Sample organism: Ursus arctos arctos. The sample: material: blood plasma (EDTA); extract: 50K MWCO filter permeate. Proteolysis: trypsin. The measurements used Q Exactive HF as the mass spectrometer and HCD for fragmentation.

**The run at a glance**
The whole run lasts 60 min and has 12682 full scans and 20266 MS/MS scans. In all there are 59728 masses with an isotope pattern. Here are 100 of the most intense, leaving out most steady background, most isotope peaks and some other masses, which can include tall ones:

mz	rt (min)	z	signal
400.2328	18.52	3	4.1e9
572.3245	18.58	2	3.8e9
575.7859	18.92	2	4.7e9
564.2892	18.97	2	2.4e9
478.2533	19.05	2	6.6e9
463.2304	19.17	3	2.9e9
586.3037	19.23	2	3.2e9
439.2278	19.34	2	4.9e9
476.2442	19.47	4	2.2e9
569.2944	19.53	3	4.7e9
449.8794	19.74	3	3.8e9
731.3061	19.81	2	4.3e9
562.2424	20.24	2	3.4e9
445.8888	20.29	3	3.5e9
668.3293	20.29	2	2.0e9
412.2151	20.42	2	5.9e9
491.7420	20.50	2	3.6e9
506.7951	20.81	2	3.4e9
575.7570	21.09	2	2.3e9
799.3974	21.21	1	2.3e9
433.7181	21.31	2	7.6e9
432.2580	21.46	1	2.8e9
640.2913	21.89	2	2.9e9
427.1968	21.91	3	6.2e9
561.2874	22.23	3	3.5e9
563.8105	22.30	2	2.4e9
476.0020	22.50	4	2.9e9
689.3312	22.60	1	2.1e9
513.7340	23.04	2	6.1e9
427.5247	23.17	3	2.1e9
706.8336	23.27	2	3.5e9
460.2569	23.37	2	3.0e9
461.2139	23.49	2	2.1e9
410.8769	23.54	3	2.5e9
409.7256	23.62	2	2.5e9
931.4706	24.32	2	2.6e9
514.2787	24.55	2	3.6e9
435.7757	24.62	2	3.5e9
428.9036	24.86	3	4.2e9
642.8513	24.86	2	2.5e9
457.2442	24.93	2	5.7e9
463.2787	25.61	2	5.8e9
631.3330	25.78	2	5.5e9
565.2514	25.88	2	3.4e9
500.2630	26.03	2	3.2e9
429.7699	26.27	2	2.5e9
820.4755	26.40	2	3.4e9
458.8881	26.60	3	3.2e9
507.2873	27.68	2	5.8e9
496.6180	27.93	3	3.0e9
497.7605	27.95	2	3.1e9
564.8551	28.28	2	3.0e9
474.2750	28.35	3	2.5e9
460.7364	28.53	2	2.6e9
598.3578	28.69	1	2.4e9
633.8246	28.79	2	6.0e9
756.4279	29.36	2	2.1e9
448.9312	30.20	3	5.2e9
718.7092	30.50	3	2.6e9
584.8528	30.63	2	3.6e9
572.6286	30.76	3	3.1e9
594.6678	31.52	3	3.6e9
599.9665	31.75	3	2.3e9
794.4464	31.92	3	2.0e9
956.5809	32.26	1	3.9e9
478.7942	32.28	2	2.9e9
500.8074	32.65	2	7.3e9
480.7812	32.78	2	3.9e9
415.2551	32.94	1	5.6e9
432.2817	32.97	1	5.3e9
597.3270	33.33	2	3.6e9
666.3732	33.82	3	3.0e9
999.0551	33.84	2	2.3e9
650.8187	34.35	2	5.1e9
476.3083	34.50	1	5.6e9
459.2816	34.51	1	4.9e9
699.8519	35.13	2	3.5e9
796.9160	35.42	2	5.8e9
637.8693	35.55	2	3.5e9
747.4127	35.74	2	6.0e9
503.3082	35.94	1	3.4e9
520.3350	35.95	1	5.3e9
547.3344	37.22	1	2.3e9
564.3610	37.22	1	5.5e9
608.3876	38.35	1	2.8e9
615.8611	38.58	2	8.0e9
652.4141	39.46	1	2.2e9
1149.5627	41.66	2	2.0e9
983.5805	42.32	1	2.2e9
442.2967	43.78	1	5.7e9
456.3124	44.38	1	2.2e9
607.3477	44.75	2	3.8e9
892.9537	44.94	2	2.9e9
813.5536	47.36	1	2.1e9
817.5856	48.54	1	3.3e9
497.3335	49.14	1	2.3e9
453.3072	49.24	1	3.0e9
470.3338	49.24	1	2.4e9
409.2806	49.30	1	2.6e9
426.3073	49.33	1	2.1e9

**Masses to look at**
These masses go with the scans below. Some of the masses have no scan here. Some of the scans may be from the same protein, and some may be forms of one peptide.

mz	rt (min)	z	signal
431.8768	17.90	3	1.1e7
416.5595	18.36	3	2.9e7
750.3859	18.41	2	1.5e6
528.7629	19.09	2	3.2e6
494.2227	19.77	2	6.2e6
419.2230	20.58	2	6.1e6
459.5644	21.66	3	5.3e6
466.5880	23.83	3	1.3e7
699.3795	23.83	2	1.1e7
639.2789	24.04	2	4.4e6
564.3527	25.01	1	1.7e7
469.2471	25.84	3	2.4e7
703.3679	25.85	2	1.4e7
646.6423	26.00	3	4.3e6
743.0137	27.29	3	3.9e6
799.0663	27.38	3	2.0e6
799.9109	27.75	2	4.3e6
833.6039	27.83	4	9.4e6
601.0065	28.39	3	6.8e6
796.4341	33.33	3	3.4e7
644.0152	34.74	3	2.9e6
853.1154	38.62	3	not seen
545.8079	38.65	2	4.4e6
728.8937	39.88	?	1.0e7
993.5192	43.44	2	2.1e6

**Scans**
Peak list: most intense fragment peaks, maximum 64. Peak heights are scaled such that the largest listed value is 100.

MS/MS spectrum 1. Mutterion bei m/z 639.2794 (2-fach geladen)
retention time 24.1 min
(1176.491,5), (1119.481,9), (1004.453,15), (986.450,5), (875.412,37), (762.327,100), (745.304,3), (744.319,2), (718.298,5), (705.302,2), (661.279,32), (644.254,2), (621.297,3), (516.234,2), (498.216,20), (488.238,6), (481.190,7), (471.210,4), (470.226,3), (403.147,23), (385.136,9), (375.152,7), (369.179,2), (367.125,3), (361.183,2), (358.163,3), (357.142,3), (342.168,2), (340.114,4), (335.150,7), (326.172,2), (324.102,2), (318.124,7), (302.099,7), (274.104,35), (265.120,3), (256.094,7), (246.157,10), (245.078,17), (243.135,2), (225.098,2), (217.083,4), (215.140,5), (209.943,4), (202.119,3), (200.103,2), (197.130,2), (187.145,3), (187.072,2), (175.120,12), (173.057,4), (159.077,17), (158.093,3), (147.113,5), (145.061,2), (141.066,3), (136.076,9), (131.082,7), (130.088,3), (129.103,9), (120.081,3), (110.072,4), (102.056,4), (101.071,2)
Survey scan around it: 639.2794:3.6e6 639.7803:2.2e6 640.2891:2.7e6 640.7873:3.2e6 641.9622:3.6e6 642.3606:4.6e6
Proposed sequence: TGDEITYYC(+57.02)R [99%]
Matched peaks: 762.327 is y5, 875.412 is y6, 274.104 is b3, 661.279 is y4, 403.147 is b4, 498.216 is y3, 159.077 is b2, 245.078 is internal DE, 1004.453 is y7, 175.120 is y1, 1119.481 is y8, 136.076 is imm(Y), 385.136 is b4-H2O, 335.150 is y2, 302.099 is internal GDE, 375.152 is a4, 318.124 is y2-NH3, 481.190 is y3-NH3, 256.094 is b3-H2O, 131.082 is a2, 488.238 is a5, 215.140 is internal IT, 986.450 is y7-H2O, 217.083 is internal DE-CO, 173.057 is internal GD, 102.056 is imm(E), 745.304 is y5-NH3, 141.066 is b2-H2O, 265.120 is internal TY, 187.145 is internal IT-CO, 358.163 is internal DEI, 158.093 is y1-NH3, 324.102 is internal YC(+57.02), 197.130 is internal IT-H2O, 744.319 is y5-H2O, 243.135 is internal EI, 516.234 is b5, 145.061 is internal GD-CO, 644.254 is y4-NH3

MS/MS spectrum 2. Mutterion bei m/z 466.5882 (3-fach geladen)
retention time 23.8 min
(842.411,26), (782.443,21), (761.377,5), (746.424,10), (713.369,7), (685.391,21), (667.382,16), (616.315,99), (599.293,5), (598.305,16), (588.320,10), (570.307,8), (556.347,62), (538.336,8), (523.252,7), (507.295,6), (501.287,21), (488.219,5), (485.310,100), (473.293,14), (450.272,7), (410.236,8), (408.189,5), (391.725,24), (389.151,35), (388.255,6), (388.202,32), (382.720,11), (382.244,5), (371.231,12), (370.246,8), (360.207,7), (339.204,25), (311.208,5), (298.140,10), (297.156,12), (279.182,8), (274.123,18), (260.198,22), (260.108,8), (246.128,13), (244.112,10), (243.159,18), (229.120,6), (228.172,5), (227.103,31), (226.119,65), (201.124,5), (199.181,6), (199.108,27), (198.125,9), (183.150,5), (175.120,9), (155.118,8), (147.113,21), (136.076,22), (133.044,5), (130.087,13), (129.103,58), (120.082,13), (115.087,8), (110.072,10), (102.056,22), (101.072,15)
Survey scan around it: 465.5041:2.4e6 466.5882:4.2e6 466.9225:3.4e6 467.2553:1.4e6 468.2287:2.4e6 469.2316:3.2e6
Proposed sequence: KVC(+57.02)LDPEAPQIK [99%]
Matched peaks: 485.310 is y4, 616.315 is b5, 226.119 is internal PQ, 556.347 is y5, 129.103 is y1-H2O, 389.151 is internal C(+57.02)LD, 388.202 is b3, 227.103 is internal PE, 199.108 is internal PE-CO, 842.411 is b7, 339.204 is internal PQI, 391.725 is y7++, 260.198 is y2, 102.056 is imm(E), 147.113 is y1, 501.287 is b4, 782.443 is y7, 685.391 is y6, 243.159 is y4++, 274.123 is internal C(+57.02)L, 667.382 is y6-H2O, 598.305 is b5-H2O, 101.072 is imm(Q), 473.293 is a4, 130.087 is y1-NH3, 246.128 is internal C(+57.02)L-CO, 371.231 is y3-NH3, 297.156 is internal APQ, 382.720 is y7-H2O++, 298.140 is internal PEA, 588.320 is a5, 198.125 is internal PQ-CO, 260.108 is internal VC(+57.02), 370.246 is y3-H2O, 523.252 is internal PEAPQ, 360.207 is a3, 713.369 is b6, 388.255 is y3, 229.120 is internal LD, 133.044 is imm(C(cam)), 201.124 is internal LD-CO, 228.172 is b2, 488.219 is internal VC(+57.02)LD, 599.293 is b5-NH3

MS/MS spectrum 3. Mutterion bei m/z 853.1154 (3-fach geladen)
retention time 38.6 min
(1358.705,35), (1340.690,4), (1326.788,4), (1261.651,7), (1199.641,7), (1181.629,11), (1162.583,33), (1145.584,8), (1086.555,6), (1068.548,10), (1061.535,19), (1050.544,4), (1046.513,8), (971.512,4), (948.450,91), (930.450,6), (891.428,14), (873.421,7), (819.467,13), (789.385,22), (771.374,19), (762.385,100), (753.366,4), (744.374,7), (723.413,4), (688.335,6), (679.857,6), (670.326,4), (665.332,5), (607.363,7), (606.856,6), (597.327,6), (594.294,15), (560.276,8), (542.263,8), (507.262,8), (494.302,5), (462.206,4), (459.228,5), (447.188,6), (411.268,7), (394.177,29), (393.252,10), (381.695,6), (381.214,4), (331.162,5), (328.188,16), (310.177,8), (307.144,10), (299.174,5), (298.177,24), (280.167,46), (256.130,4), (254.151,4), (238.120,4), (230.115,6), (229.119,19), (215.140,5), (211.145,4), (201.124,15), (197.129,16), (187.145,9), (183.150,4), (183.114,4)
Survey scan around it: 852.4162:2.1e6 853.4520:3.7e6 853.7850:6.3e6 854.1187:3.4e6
Proposed sequence: EVVMTQTPLSLPVTLGEPASISC(+57.02)K [99%]
Matched peaks: 762.385 is y7, 948.450 is y9, 280.167 is internal PLS-H2O, 1358.705 is y13, 1162.583 is y11, 394.177 is y3, 298.177 is internal PLS, 789.385 is b7, 771.374 is b7-H2O, 1061.535 is y10, 229.119 is b2, 197.129 is internal PV, 328.188 is b3, 594.294 is y5, 201.124 is a2, 891.428 is y8, 1181.629 is b11-H2O, 1068.548 is b10-H2O, 307.144 is y2, 187.145 is internal TL-CO, 310.177 is b3-H2O, 542.263 is b5-H2O, 507.262 is y4, 560.276 is b5, 744.374 is y7-H2O, 1261.651 is y12, 873.421 is y8-H2O, 1199.641 is b11, 597.327 is internal PVTLGE, 381.695 is y7++, 679.857 is y13++, 688.335 is b6, 230.115 is internal TQ, 1086.555 is b10, 459.228 is b4, 215.140 is internal TL, 331.162 is internal TQT, 665.332 is y6, 211.145 is internal PL, 462.206 is internal MTQT, 238.120 is internal PAS-H2O, 1340.690 is y13-H2O, 670.326 is b6-H2O, 256.130 is internal PAS, 183.150 is internal PL-CO

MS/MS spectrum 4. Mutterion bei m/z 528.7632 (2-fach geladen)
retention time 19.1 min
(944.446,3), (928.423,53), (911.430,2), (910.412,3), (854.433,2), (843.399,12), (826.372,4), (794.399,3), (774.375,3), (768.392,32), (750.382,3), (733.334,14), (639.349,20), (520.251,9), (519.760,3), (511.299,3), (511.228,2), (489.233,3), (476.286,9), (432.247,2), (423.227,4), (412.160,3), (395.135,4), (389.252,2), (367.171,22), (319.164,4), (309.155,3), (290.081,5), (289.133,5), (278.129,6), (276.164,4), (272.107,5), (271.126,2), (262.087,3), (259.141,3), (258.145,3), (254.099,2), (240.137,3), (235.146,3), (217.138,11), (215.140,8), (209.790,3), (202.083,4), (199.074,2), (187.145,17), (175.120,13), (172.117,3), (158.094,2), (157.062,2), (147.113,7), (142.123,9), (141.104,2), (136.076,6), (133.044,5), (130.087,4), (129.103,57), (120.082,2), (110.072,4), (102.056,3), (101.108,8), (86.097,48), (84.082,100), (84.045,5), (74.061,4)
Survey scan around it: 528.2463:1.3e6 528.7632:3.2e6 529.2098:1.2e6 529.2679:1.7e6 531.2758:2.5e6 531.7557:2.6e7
Proposed sequence: KC(+57.02)EYSLTR [99%]
Matched peaks: 84.082 is imm(K-NH3), 928.423 is y7, 86.097 is imm(L/I), 768.392 is y6, 639.349 is y5, 175.120 is y1, 476.286 is y4, 520.251 is precursor-NH3++, 101.108 is a1, 136.076 is imm(Y), 272.107 is b2-NH3, 133.044 is imm(C(cam)), 289.133 is b2, 84.045 is imm(E-H2O), 74.061 is imm(T), 102.056 is imm(E), 259.141 is y2-NH3, 750.382 is y6-H2O, 910.412 is y7-H2O, 519.760 is precursor-H2O++, 389.252 is y3, 271.126 is b2-H2O, 158.094 is y1-NH3

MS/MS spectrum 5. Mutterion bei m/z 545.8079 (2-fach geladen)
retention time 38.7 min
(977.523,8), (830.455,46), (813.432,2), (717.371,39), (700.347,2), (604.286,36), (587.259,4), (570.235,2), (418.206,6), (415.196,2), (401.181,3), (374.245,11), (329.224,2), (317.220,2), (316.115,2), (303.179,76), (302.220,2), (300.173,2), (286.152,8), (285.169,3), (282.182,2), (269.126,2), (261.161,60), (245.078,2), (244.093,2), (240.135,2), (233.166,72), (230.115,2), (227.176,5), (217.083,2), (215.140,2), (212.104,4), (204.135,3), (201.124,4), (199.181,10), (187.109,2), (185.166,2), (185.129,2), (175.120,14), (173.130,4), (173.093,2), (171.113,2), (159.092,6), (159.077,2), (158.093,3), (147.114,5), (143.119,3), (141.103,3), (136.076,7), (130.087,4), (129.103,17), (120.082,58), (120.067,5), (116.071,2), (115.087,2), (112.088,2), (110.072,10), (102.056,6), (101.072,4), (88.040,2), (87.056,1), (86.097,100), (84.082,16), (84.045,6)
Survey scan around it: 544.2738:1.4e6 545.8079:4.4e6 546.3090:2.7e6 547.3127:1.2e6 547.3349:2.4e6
Proposed sequence: LFLLWDQR [99%]
Matched peaks: 86.097 is imm(L/I), 303.179 is y2, 233.166 is a2, 261.161 is b2, 120.082 is imm(F), 830.455 is y6, 717.371 is y5, 604.286 is y4, 175.120 is y1, 374.245 is b3, 199.181 is internal LL-CO, 286.152 is y2-NH3, 977.523 is y7, 418.206 is y3, 159.092 is imm(W), 84.045 is imm(Q-NH3), 227.176 is internal LL, 101.072 is imm(Q), 587.259 is y4-NH3, 401.181 is y3-NH3, 158.093 is y1-NH3, 285.169 is y2-H2O, 112.088 is imm(R-NH3), 244.093 is internal DQ, 300.173 is internal LW, 700.347 is y5-NH3, 813.432 is y6-NH3, 415.196 is internal LWD, 88.040 is imm(D)

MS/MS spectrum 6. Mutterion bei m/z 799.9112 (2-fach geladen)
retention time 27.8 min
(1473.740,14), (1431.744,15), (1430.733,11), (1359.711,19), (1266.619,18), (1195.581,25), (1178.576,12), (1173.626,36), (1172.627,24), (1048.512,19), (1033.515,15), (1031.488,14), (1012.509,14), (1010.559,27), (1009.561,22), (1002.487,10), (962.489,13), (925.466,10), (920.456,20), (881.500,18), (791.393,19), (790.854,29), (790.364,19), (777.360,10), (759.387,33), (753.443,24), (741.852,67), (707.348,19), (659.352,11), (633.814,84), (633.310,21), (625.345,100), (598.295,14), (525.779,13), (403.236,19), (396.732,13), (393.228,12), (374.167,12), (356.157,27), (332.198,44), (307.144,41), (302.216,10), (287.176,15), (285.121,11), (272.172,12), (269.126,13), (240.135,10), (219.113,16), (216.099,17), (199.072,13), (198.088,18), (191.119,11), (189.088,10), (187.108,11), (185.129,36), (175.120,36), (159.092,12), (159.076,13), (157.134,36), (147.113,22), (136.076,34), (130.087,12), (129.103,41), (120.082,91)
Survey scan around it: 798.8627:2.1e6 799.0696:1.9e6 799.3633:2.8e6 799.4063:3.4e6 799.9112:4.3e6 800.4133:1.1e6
Proposed sequence: ALFAFQENKEIC(+57.02)K selected as M+1 [99%]
Matched peaks: 120.082 is imm(F), 633.814 is y10++, 332.198 is b3, 307.144 is y2, 129.103 is y1-H2O, 185.129 is b2, 157.134 is a2, 1195.581 is y9, 147.113 is y1, 920.456 is y7, 403.236 is b4, 707.348 is y11++, 1048.512 is y8, 1266.619 is y10, 1031.488 is y8-NH3, 598.295 is y9++, 130.087 is y1-NH3, 659.352 is y5-H2O

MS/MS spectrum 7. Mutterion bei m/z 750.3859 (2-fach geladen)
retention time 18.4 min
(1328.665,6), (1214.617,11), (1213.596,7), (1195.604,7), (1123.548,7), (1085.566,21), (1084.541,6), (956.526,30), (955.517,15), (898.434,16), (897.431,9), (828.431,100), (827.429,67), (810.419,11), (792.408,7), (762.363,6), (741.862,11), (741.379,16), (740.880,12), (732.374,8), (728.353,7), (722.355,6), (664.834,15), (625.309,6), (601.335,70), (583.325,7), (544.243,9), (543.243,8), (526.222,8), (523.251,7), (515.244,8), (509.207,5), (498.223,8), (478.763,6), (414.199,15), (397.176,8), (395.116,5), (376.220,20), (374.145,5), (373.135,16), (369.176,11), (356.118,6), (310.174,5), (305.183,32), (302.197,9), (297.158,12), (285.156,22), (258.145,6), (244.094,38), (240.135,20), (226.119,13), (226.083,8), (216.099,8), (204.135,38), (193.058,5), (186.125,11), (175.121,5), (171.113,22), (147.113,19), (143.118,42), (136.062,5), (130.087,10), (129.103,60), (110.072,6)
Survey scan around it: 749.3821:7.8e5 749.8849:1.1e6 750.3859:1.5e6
Proposed sequence: GLNEEKPEPQATGK selected as M+2 [99%]
Matched peaks: 828.431 is y8 iso1, 601.335 is y6, 827.429 is y8, 129.103 is y1-H2O, 143.118 is a2, 204.135 is y2, 244.094 is internal NE, 305.183 is y3, 956.526 is y9 iso1, 285.156 is b3, 171.113 is b2, 240.135 is internal EK-H2O, 376.220 is y4, 147.113 is y1, 373.135 is internal NEE, 898.434 is b8 iso1, 414.199 is b4, 955.517 is y9, 226.119 is internal PQ, 297.158 is internal PQA, 186.125 is y2-H2O, 130.087 is y1-NH3, 544.243 is b5 iso1, 897.431 is b8, 216.099 is internal NE-CO, 226.083 is internal NE-H2O, 397.176 is b4-NH3, 543.243 is b5, 515.244 is a5, 1195.604 is y11-H2O, 1213.596 is y11, 583.325 is y6-H2O, 523.251 is internal PEPQA, 258.145 is internal EK

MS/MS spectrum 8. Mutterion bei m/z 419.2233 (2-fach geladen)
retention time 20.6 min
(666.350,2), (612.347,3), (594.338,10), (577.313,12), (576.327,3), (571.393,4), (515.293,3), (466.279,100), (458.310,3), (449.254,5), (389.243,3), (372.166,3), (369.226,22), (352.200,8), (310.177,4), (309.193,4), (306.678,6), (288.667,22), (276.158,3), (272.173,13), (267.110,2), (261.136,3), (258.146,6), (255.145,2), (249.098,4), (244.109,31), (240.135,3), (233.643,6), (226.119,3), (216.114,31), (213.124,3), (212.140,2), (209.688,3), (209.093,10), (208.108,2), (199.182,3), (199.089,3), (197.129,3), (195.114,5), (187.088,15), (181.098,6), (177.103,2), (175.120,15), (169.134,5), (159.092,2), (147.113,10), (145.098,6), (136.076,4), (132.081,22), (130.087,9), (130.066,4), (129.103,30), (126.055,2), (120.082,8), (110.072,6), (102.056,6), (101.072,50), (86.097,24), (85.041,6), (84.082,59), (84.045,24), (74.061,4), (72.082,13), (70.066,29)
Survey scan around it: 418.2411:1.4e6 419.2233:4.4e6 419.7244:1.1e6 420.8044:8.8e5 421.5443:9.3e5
Proposed sequence: GWQPPPR [99%]
Matched peaks: 466.279 is y4, 101.072 is imm(Q), 216.114 is a2, 244.109 is b2, 70.066 is imm(P), 84.045 is imm(Q-NH3), 369.226 is y3, 175.120 is y1, 272.173 is y2, 577.313 is y5-NH3, 594.338 is y5, 352.200 is y3-NH3, 233.643 is y4++, 195.114 is internal PP, 449.254 is y4-NH3, 226.119 is internal QP, 372.166 is b3, 255.145 is y2-NH3, 159.092 is imm(W)

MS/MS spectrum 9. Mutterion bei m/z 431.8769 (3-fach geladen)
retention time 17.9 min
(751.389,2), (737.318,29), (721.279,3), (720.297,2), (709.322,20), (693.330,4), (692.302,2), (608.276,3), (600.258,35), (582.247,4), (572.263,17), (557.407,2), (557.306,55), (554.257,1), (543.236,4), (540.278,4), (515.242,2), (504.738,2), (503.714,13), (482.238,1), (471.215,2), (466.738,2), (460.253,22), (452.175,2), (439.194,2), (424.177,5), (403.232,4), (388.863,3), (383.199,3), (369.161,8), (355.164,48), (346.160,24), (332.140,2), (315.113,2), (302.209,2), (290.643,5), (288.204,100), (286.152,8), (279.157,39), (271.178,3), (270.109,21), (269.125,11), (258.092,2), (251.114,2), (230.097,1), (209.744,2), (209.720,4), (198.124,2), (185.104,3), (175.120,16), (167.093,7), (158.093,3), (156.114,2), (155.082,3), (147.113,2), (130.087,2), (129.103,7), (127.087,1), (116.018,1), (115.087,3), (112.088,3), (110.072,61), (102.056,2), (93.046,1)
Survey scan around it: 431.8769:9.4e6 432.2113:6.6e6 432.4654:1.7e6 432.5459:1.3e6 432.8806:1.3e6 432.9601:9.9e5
Proposed sequence: ERPC(+57.02)GHPGDIR [99%]
Matched peaks: 288.204 is y2, 110.072 is imm(H), 557.306 is y5, 279.157 is y5++, 600.258 is b5, 737.318 is b6, 460.253 is y4, 270.109 is internal PGD, 709.322 is a6, 572.263 is a5, 175.120 is y1, 503.714 is b9++, 269.125 is b2-NH3, 369.161 is b6++, 286.152 is b2, 582.247 is b5-H2O, 403.232 is y3, 543.236 is b4, 540.278 is y5-NH3, 271.178 is y2-NH3, 112.088 is imm(R-NH3), 155.082 is internal PG, 158.093 is y1-NH3, 388.863 is y10+++, 515.242 is a4, 504.738 is y9++, 258.092 is internal PC(+57.02), 471.215 is internal RPC(+57.02)G, 720.297 is b6-NH3, 751.389 is y7, 452.175 is internal PC(+57.02)GH, 315.113 is internal PC(+57.02)G, 102.056 is a1, 230.097 is internal PC(+57.02)-CO, 127.087 is internal PG-CO

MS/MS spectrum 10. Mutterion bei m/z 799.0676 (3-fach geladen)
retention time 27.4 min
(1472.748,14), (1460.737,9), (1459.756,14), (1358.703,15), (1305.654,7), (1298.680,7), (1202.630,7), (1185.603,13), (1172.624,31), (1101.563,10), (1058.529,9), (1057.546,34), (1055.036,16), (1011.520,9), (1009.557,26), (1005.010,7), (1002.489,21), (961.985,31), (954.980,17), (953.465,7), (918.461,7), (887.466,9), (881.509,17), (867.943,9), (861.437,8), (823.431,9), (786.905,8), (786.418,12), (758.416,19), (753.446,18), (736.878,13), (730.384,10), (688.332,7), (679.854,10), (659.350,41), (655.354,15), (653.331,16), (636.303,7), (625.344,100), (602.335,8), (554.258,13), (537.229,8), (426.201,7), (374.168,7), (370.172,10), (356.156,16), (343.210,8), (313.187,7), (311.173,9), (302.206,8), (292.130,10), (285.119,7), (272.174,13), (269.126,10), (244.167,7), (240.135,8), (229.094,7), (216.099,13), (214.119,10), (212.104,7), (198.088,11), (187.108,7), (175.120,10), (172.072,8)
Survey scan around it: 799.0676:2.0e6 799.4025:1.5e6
Proposed sequence: ASQSVSSYLNWYQQKPGQAPR [99%]
Matched peaks: 625.344 is y6, 961.985 is y16++, 1172.624 is y10, 1009.557 is y9, 753.446 is y7, 881.509 is y8, 356.156 is b4-H2O, 1055.036 is y18++, 1358.703 is y11, 1472.748 is y12, 216.099 is internal SQ, 736.878 is y12++, 272.174 is y2, 198.088 is internal SQ-H2O, 175.120 is y1, 679.854 is y11++, 269.126 is b3-H2O, 292.130 is internal YQ, 1011.520 is y17++, 343.210 is y3, 374.168 is b4, 918.461 is y15++, 187.108 is internal SV, 953.465 is y16-NH3++

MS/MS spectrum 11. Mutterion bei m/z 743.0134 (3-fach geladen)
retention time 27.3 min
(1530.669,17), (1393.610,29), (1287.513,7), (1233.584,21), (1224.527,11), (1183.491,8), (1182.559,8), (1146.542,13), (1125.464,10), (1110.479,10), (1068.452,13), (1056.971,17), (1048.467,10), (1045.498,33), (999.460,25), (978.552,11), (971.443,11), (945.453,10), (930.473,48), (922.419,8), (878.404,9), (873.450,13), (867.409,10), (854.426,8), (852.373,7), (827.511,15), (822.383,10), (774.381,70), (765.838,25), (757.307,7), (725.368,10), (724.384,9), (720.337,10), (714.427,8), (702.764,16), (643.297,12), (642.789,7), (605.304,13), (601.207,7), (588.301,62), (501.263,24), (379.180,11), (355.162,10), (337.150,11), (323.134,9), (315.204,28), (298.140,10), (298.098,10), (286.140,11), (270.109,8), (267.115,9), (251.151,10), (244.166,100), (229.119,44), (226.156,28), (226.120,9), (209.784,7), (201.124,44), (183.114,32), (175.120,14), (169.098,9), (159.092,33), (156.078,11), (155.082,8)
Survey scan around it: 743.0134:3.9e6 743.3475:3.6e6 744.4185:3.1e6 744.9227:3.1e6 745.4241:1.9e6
Proposed sequence: LDGPAEIHC(+57.02)STN(+0.98)GVWSGEAPK selected as M+1 [90%]
Matched peaks: 244.166 is y2, 774.381 is y7, 588.301 is y6, 930.473 is y9, 201.124 is a2, 229.119 is b2, 159.092 is imm(W), 1045.498 is y10, 1393.610 is y13, 315.204 is y3, 226.156 is y2-H2O, 999.460 is y19++, 765.838 is y14++, 501.263 is y5, 1233.584 is y12, 1530.669 is y14, 1056.971 is y20++, 873.450 is y8, 1146.542 is y11, 379.180 is y7-NH3++, 286.140 is b3, 298.140 is internal PAE, 822.383 is y15++, 355.162 is internal GPAE, 1048.467 is y20-NH3++, 298.098 is internal HC(+57.02), 251.151 is internal IH, 169.098 is internal PA, 226.120 is internal GPA, 155.082 is internal GP, 922.419 is y17++, 270.109 is internal DGP

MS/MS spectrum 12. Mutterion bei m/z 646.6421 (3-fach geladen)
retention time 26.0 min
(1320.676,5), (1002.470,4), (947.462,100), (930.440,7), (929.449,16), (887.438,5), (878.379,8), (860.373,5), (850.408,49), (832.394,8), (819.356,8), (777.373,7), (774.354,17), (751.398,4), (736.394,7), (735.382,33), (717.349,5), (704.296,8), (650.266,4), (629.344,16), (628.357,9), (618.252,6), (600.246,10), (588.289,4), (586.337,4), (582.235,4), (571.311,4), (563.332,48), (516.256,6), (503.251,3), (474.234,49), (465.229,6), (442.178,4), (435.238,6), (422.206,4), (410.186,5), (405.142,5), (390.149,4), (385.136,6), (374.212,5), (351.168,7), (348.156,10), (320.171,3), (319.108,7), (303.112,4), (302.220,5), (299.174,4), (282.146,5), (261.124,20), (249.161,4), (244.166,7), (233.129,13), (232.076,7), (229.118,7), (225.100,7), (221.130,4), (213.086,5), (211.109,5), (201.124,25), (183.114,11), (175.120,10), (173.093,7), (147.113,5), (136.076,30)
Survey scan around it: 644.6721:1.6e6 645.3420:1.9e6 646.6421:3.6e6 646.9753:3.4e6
Proposed sequence: EVAC(+57.02)ASPYIPN(+0.98)GDYRPK [99%]
Matched peaks: 947.462 is y8, 474.234 is y8++, 850.408 is y7, 563.332 is y4, 735.382 is y6, 136.076 is imm(Y), 201.124 is a2, 261.124 is internal PY, 929.449 is y8-H2O, 233.129 is internal PY-CO, 348.156 is internal SPY, 600.246 is b6-H2O, 832.394 is y7-H2O, 878.379 is b8, 244.166 is y2, 930.440 is y8-NH3, 232.076 is internal AC(+57.02), 229.118 is b2, 319.108 is internal C(+57.02)AS, 385.136 is internal PN(+0.98)GD, 618.252 is b6, 465.229 is y8-H2O++, 374.212 is internal PYI, 213.086 is internal PN(+0.98), 282.146 is b3-H2O, 147.113 is y1, 211.109 is b2-H2O, 442.178 is b4-H2O, 390.149 is internal AC(+57.02)AS, 303.112 is internal AC(+57.02)A, 320.171 is internal YR

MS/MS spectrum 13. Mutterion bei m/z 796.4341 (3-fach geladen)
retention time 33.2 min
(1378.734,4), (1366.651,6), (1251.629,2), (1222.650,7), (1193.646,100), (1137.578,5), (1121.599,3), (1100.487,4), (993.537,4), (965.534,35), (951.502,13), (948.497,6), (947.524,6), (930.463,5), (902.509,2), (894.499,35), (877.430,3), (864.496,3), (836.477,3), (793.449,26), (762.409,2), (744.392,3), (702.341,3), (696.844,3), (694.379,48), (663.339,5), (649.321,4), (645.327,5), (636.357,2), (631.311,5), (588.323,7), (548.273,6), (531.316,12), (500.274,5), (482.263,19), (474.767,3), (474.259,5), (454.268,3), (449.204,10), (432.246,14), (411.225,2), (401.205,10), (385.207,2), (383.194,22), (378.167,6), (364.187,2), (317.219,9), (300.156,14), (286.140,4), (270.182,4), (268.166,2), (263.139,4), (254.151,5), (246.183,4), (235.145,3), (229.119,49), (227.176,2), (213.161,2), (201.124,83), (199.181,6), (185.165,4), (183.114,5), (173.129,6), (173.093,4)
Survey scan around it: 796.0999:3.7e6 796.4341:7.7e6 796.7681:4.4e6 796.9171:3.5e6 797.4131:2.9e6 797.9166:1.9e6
Proposed sequence: unassigned

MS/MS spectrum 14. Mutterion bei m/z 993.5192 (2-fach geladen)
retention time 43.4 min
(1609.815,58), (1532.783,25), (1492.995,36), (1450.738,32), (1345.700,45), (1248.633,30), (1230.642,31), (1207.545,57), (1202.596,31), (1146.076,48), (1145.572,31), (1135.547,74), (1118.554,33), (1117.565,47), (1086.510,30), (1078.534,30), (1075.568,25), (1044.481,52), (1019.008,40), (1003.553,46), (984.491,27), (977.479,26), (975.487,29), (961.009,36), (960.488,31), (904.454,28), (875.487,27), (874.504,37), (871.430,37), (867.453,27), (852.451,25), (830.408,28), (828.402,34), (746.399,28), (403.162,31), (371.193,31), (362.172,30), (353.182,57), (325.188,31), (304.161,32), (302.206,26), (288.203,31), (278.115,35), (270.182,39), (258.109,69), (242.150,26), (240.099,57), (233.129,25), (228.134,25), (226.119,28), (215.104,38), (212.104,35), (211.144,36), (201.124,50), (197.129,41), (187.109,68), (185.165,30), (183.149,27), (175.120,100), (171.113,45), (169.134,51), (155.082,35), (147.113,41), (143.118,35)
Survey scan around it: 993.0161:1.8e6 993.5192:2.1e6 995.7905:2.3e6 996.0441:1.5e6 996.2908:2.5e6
Proposed sequence: no peptide assigned

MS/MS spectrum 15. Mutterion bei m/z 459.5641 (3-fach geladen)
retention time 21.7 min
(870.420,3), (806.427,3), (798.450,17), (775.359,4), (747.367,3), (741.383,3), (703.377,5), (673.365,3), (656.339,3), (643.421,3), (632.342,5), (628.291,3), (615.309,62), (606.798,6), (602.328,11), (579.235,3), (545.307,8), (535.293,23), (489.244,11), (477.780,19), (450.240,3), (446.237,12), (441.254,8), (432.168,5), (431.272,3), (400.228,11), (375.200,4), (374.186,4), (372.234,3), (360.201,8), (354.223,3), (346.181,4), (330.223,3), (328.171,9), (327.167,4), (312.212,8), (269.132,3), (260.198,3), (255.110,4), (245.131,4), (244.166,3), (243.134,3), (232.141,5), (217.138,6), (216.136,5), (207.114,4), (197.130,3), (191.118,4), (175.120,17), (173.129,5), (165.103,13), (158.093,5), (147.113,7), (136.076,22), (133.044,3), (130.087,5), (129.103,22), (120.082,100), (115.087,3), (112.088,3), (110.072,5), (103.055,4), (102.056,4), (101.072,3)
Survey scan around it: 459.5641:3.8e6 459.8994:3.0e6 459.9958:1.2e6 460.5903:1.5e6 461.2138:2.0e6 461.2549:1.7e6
Proposed sequence: FC(+57.02)DRPVLENAR [99%]
Matched peaks: 120.082 is imm(F), 615.309 is y10++, 535.293 is y9++, 477.780 is y8++, 175.120 is y1, 798.450 is y7, 489.244 is y4, 602.328 is y5, 360.201 is y3, 606.798 is y10-NH3++, 432.168 is internal C(+57.02)DR, 158.093 is y1-NH3, 102.056 is imm(E), 775.359 is b6, 747.367 is a6, 579.235 is b4, 112.088 is imm(R-NH3), 133.044 is imm(C(cam)), 197.130 is internal PV, 243.134 is internal LE

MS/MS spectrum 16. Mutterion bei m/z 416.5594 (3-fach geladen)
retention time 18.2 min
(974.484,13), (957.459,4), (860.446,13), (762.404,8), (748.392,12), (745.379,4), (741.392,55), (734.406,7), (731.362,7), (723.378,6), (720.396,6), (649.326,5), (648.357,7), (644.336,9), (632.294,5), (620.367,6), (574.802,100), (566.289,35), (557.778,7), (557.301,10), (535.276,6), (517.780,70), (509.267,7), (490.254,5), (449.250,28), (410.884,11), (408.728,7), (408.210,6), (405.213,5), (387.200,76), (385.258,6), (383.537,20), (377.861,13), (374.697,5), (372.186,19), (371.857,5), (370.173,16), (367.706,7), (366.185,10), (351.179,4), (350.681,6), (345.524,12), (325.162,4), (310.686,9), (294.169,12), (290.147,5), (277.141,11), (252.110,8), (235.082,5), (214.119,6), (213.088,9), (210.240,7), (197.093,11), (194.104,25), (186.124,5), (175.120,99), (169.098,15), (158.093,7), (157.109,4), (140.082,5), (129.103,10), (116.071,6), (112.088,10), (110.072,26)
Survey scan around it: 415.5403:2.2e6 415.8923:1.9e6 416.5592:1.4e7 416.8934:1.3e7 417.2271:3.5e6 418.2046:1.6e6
Proposed sequence: VNHRPSGIPDR [75%]; else other [25%]
Matched peaks: 574.802 is y10++, 175.120 is y1, 387.200 is y3, 517.780 is y9++, 741.392 is y7, 566.289 is y10-NH3++, 449.250 is y8++, 110.072 is imm(H), 194.104 is y3++, 383.537 is y10+++, 370.173 is y3-NH3, 294.169 is internal HR, 345.524 is y9+++, 748.392 is b7, 410.884 is precursor-NH3+++, 197.093 is b2-NH3, 112.088 is imm(R-NH3), 557.301 is y5, 366.185 is b7-NH3++, 644.336 is y6, 213.088 is internal PD, 252.110 is internal NH, 158.093 is y1-NH3, 731.362 is b7-NH3, 509.267 is y9-NH3++, 408.210 is internal NHR, 723.378 is y7-H2O, 214.119 is b2, 720.396 is a7, 290.147 is y2, 490.254 is b4-NH3, 374.697 is b7++, 186.124 is a2, 157.109 is y1-H2O, 351.179 is b3

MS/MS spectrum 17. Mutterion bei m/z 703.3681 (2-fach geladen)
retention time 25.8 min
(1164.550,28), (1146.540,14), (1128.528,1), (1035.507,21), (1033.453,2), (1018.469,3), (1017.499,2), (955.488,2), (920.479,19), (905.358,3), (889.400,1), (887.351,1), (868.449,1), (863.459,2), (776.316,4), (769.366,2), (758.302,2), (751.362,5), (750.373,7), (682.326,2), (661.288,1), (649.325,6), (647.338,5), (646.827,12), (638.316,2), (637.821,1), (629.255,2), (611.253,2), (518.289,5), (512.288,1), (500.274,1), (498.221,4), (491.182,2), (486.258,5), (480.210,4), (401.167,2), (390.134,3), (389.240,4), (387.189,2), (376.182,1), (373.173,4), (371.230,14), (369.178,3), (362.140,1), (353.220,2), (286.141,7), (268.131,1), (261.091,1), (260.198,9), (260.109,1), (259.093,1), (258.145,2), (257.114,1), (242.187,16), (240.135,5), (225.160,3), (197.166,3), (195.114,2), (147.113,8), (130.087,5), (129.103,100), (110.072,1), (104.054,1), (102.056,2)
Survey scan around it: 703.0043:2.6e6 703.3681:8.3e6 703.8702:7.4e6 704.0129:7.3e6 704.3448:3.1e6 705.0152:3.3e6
Proposed sequence: LKEN(+0.98)GLTMEELK [99%]
Matched peaks: 129.103 is y1-H2O, 1164.550 is y10, 1035.507 is y9, 920.479 is y8, 242.187 is b2, 371.230 is b3, 1146.540 is b10, 646.827 is y11++, 260.198 is y2, 147.113 is y1, 750.373 is y6, 286.141 is internal N(+0.98)GL, 649.325 is y5, 130.087 is y1-NH3, 518.289 is y4, 486.258 is b4, 240.135 is internal KE-H2O, 389.240 is y3, 373.173 is internal KEN(+0.98), 225.160 is b2-NH3, 390.134 is internal MEE, 353.220 is b3-H2O, 1017.499 is b9, 102.056 is imm(E), 863.459 is y7, 491.182 is internal TMEE, 638.316 is y11-NH3++, 258.145 is internal KE, 387.189 is internal N(+0.98)GLT, 1128.528 is b10-H2O, 259.093 is internal EE, 362.140 is internal TME, 104.054 is imm(M), 500.274 is y4-H2O, 637.821 is y11-H2O++, 261.091 is internal ME

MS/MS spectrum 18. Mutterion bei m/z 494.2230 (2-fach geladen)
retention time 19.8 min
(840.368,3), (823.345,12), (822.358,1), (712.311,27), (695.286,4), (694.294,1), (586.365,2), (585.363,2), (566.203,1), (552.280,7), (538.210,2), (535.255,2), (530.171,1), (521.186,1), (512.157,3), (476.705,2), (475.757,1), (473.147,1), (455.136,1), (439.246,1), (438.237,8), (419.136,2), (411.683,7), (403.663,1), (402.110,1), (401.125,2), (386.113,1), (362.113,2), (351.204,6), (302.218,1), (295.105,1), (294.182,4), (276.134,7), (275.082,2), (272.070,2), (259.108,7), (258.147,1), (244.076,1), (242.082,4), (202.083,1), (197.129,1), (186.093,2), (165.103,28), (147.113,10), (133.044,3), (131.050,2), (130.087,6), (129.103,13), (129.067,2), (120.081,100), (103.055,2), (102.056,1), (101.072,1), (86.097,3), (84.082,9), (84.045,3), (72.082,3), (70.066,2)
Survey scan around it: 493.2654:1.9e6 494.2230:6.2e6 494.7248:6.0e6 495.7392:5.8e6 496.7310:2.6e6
Proposed sequence: FQC(+57.02)NSGFK [99%]
Matched peaks: 120.081 is imm(F), 712.311 is y6, 129.103 is y1-H2O, 823.345 is y7-NH3, 147.113 is y1, 84.082 is imm(K-NH3), 438.237 is y4, 411.683 is y7-H2O++, 276.134 is b2, 552.280 is y5, 259.108 is b2-NH3, 351.204 is y3, 130.087 is y1-NH3, 294.182 is y2, 695.286 is y6-NH3, 840.368 is y7, 133.044 is imm(C(cam)), 84.045 is imm(Q-NH3), 275.082 is internal C(+57.02)N, 419.136 is b3-NH3, 535.255 is y5-NH3, 362.113 is internal C(+57.02)NS, 101.072 is imm(Q), 694.294 is y6-H2O, 822.358 is y7-H2O, 202.083 is internal NS

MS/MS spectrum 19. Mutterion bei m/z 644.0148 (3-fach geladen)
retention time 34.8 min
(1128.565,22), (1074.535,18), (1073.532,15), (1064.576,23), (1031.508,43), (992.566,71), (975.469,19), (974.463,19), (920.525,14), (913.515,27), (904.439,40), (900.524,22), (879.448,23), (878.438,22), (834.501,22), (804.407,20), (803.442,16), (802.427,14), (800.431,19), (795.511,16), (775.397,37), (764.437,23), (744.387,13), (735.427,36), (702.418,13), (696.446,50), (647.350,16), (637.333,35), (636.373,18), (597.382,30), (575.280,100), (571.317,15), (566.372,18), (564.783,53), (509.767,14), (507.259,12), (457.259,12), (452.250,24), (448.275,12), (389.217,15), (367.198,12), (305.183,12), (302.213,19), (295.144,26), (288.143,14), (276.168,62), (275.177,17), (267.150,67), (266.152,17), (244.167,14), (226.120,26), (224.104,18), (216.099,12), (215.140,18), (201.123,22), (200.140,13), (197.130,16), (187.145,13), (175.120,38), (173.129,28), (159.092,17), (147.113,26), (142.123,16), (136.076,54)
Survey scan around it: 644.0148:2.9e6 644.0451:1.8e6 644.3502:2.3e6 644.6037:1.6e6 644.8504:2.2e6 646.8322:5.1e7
Proposed sequence: TNNKITQLLESLPSDTR [99%]
Matched peaks: 575.280 is y5, 276.168 is y2, 904.439 is y8, 175.120 is y1, 775.397 is y7, 913.515 is b8, 800.431 is b7, 571.317 is b5, 288.143 is y5++, 457.259 is b8++, 216.099 is b2

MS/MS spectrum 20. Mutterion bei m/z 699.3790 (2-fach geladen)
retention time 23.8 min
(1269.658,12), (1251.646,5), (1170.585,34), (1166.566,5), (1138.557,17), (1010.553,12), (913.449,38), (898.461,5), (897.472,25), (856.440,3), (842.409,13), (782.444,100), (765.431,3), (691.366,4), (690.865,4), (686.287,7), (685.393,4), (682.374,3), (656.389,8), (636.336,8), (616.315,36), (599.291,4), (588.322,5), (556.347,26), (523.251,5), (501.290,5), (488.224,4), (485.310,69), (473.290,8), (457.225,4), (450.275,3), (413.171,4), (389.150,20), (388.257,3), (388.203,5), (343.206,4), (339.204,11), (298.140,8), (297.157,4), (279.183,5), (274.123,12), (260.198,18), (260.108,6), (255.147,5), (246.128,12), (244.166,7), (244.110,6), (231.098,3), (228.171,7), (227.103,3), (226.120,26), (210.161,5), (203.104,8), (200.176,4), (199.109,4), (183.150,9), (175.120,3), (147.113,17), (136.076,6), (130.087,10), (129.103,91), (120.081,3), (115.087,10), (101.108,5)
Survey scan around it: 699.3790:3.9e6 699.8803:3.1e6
Same neutral mass as scan 2, at another charge and at about the same time. Shared peaks include scan 2's b7, y1, y2, y3, y4, y5, y6 and y7.
Proposed sequence: KVC(+57.02)LDPEAPQIK [99%]
Matched peaks: 782.444 is y7, 129.103 is y1-H2O, 485.310 is y4, 913.449 is b8, 616.315 is b5, 1170.585 is y10, 226.120 is internal PQ, 556.347 is y5, 897.472 is y8, 389.150 is internal C(+57.02)LD, 260.198 is y2, 147.113 is y1, 1138.557 is b10, 842.409 is b7, 1010.553 is y9, 1269.658 is y11, 274.123 is internal C(+57.02)L, 246.128 is internal C(+57.02)L-CO, 339.204 is internal PQI, 130.087 is y1-NH3, 298.140 is internal PEA, 636.336 is internal PEAPQI, 473.290 is a4, 228.171 is b2, 260.108 is internal VC(+57.02), 210.161 is b2-H2O, 101.108 is a1, 388.203 is b3, 523.251 is internal PEAPQ, 501.290 is b4, 588.322 is a5, 1251.646 is b11, 685.393 is y6, 413.171 is internal DPEA, 297.157 is internal APQ, 599.291 is b5-NH3, 199.109 is internal PE-CO, 457.225 is b8++, 200.176 is a2, 691.366 is precursor-NH3++ iso1, 690.865 is precursor-NH3++, 227.103 is internal PE, 388.257 is y3

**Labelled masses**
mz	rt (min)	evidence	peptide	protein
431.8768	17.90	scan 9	ERPC(+57.02)GHPGDIR	CFH
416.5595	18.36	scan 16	VNHRPSGIPDR (uncertain)	-
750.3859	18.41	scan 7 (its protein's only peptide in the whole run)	GLNEEKPEPQATGK selected as M+2	Trans-golgi network protein 2 (A0A452SU43) (rests on one peptide)
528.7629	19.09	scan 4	KC(+57.02)EYSLTR	CFH
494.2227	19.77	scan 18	FQC(+57.02)NSGFK	CFH
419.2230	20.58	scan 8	GWQPPPR	CFH
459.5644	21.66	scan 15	FC(+57.02)DRPVLENAR	CFH
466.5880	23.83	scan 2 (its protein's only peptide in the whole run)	KVC(+57.02)LDPEAPQIK	PPBP (rests on one peptide)
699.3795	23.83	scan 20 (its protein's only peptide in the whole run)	KVC(+57.02)LDPEAPQIK	PPBP (rests on one peptide)
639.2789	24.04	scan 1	TGDEITYYC(+57.02)R	CFH
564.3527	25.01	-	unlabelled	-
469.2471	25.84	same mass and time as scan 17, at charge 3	LKEN(+0.98)GLTMEELK	C4BPB
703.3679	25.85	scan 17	LKEN(+0.98)GLTMEELK	C4BPB
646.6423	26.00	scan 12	EVAC(+57.02)ASPYIPN(+0.98)GDYRPK	CFH
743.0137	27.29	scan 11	LDGPAEIHC(+57.02)STN(+0.98)GVWSGEAPK selected as M+1	CFH
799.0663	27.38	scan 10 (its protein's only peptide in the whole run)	ASQSVSSYLNWYQQKPGQAPR	Ig-like domain-containing protein (A0A452QG12) (rests on one peptide)
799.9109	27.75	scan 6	ALFAFQENKEIC(+57.02)K selected as M+1	C4BPB
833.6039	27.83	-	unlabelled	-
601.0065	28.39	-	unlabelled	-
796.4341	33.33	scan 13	unlabelled	-
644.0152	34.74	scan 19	TNNKITQLLESLPSDTR	SERPING1
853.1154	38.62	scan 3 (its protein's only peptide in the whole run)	EVVMTQTPLSLPVTLGEPASISC(+57.02)K	Ig-like domain-containing protein (A0A452R8L2) (rests on one peptide)
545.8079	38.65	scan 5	LFLLWDQR	SERPING1
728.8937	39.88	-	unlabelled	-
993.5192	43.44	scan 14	unlabelled	-

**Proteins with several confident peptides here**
- Scans 1, 4, 8, 9, 11, 12, 15 and 18: 8 peptides of Complement factor H (CFH, A0A452TEG7, Ursus maritimus). These scans cover residues 69-79, 163-191, 251-267, 273-282, 300-306, 495-505 and 739-746 of its 1138 residues.
- Scans 5 and 19: 2 peptides of Serpin family G member 1 (SERPING1, A0A452R6N4, Ursus americanus). These scans cover residues 271-287 and 490-497 of its 512 residues.
- Scans 6 and 17: 2 peptides of C4b-binding protein beta chain (C4BPB, A0A384BLY4, Ursus maritimus). These scans cover residues 208-220 and 229-240 of its 256 residues.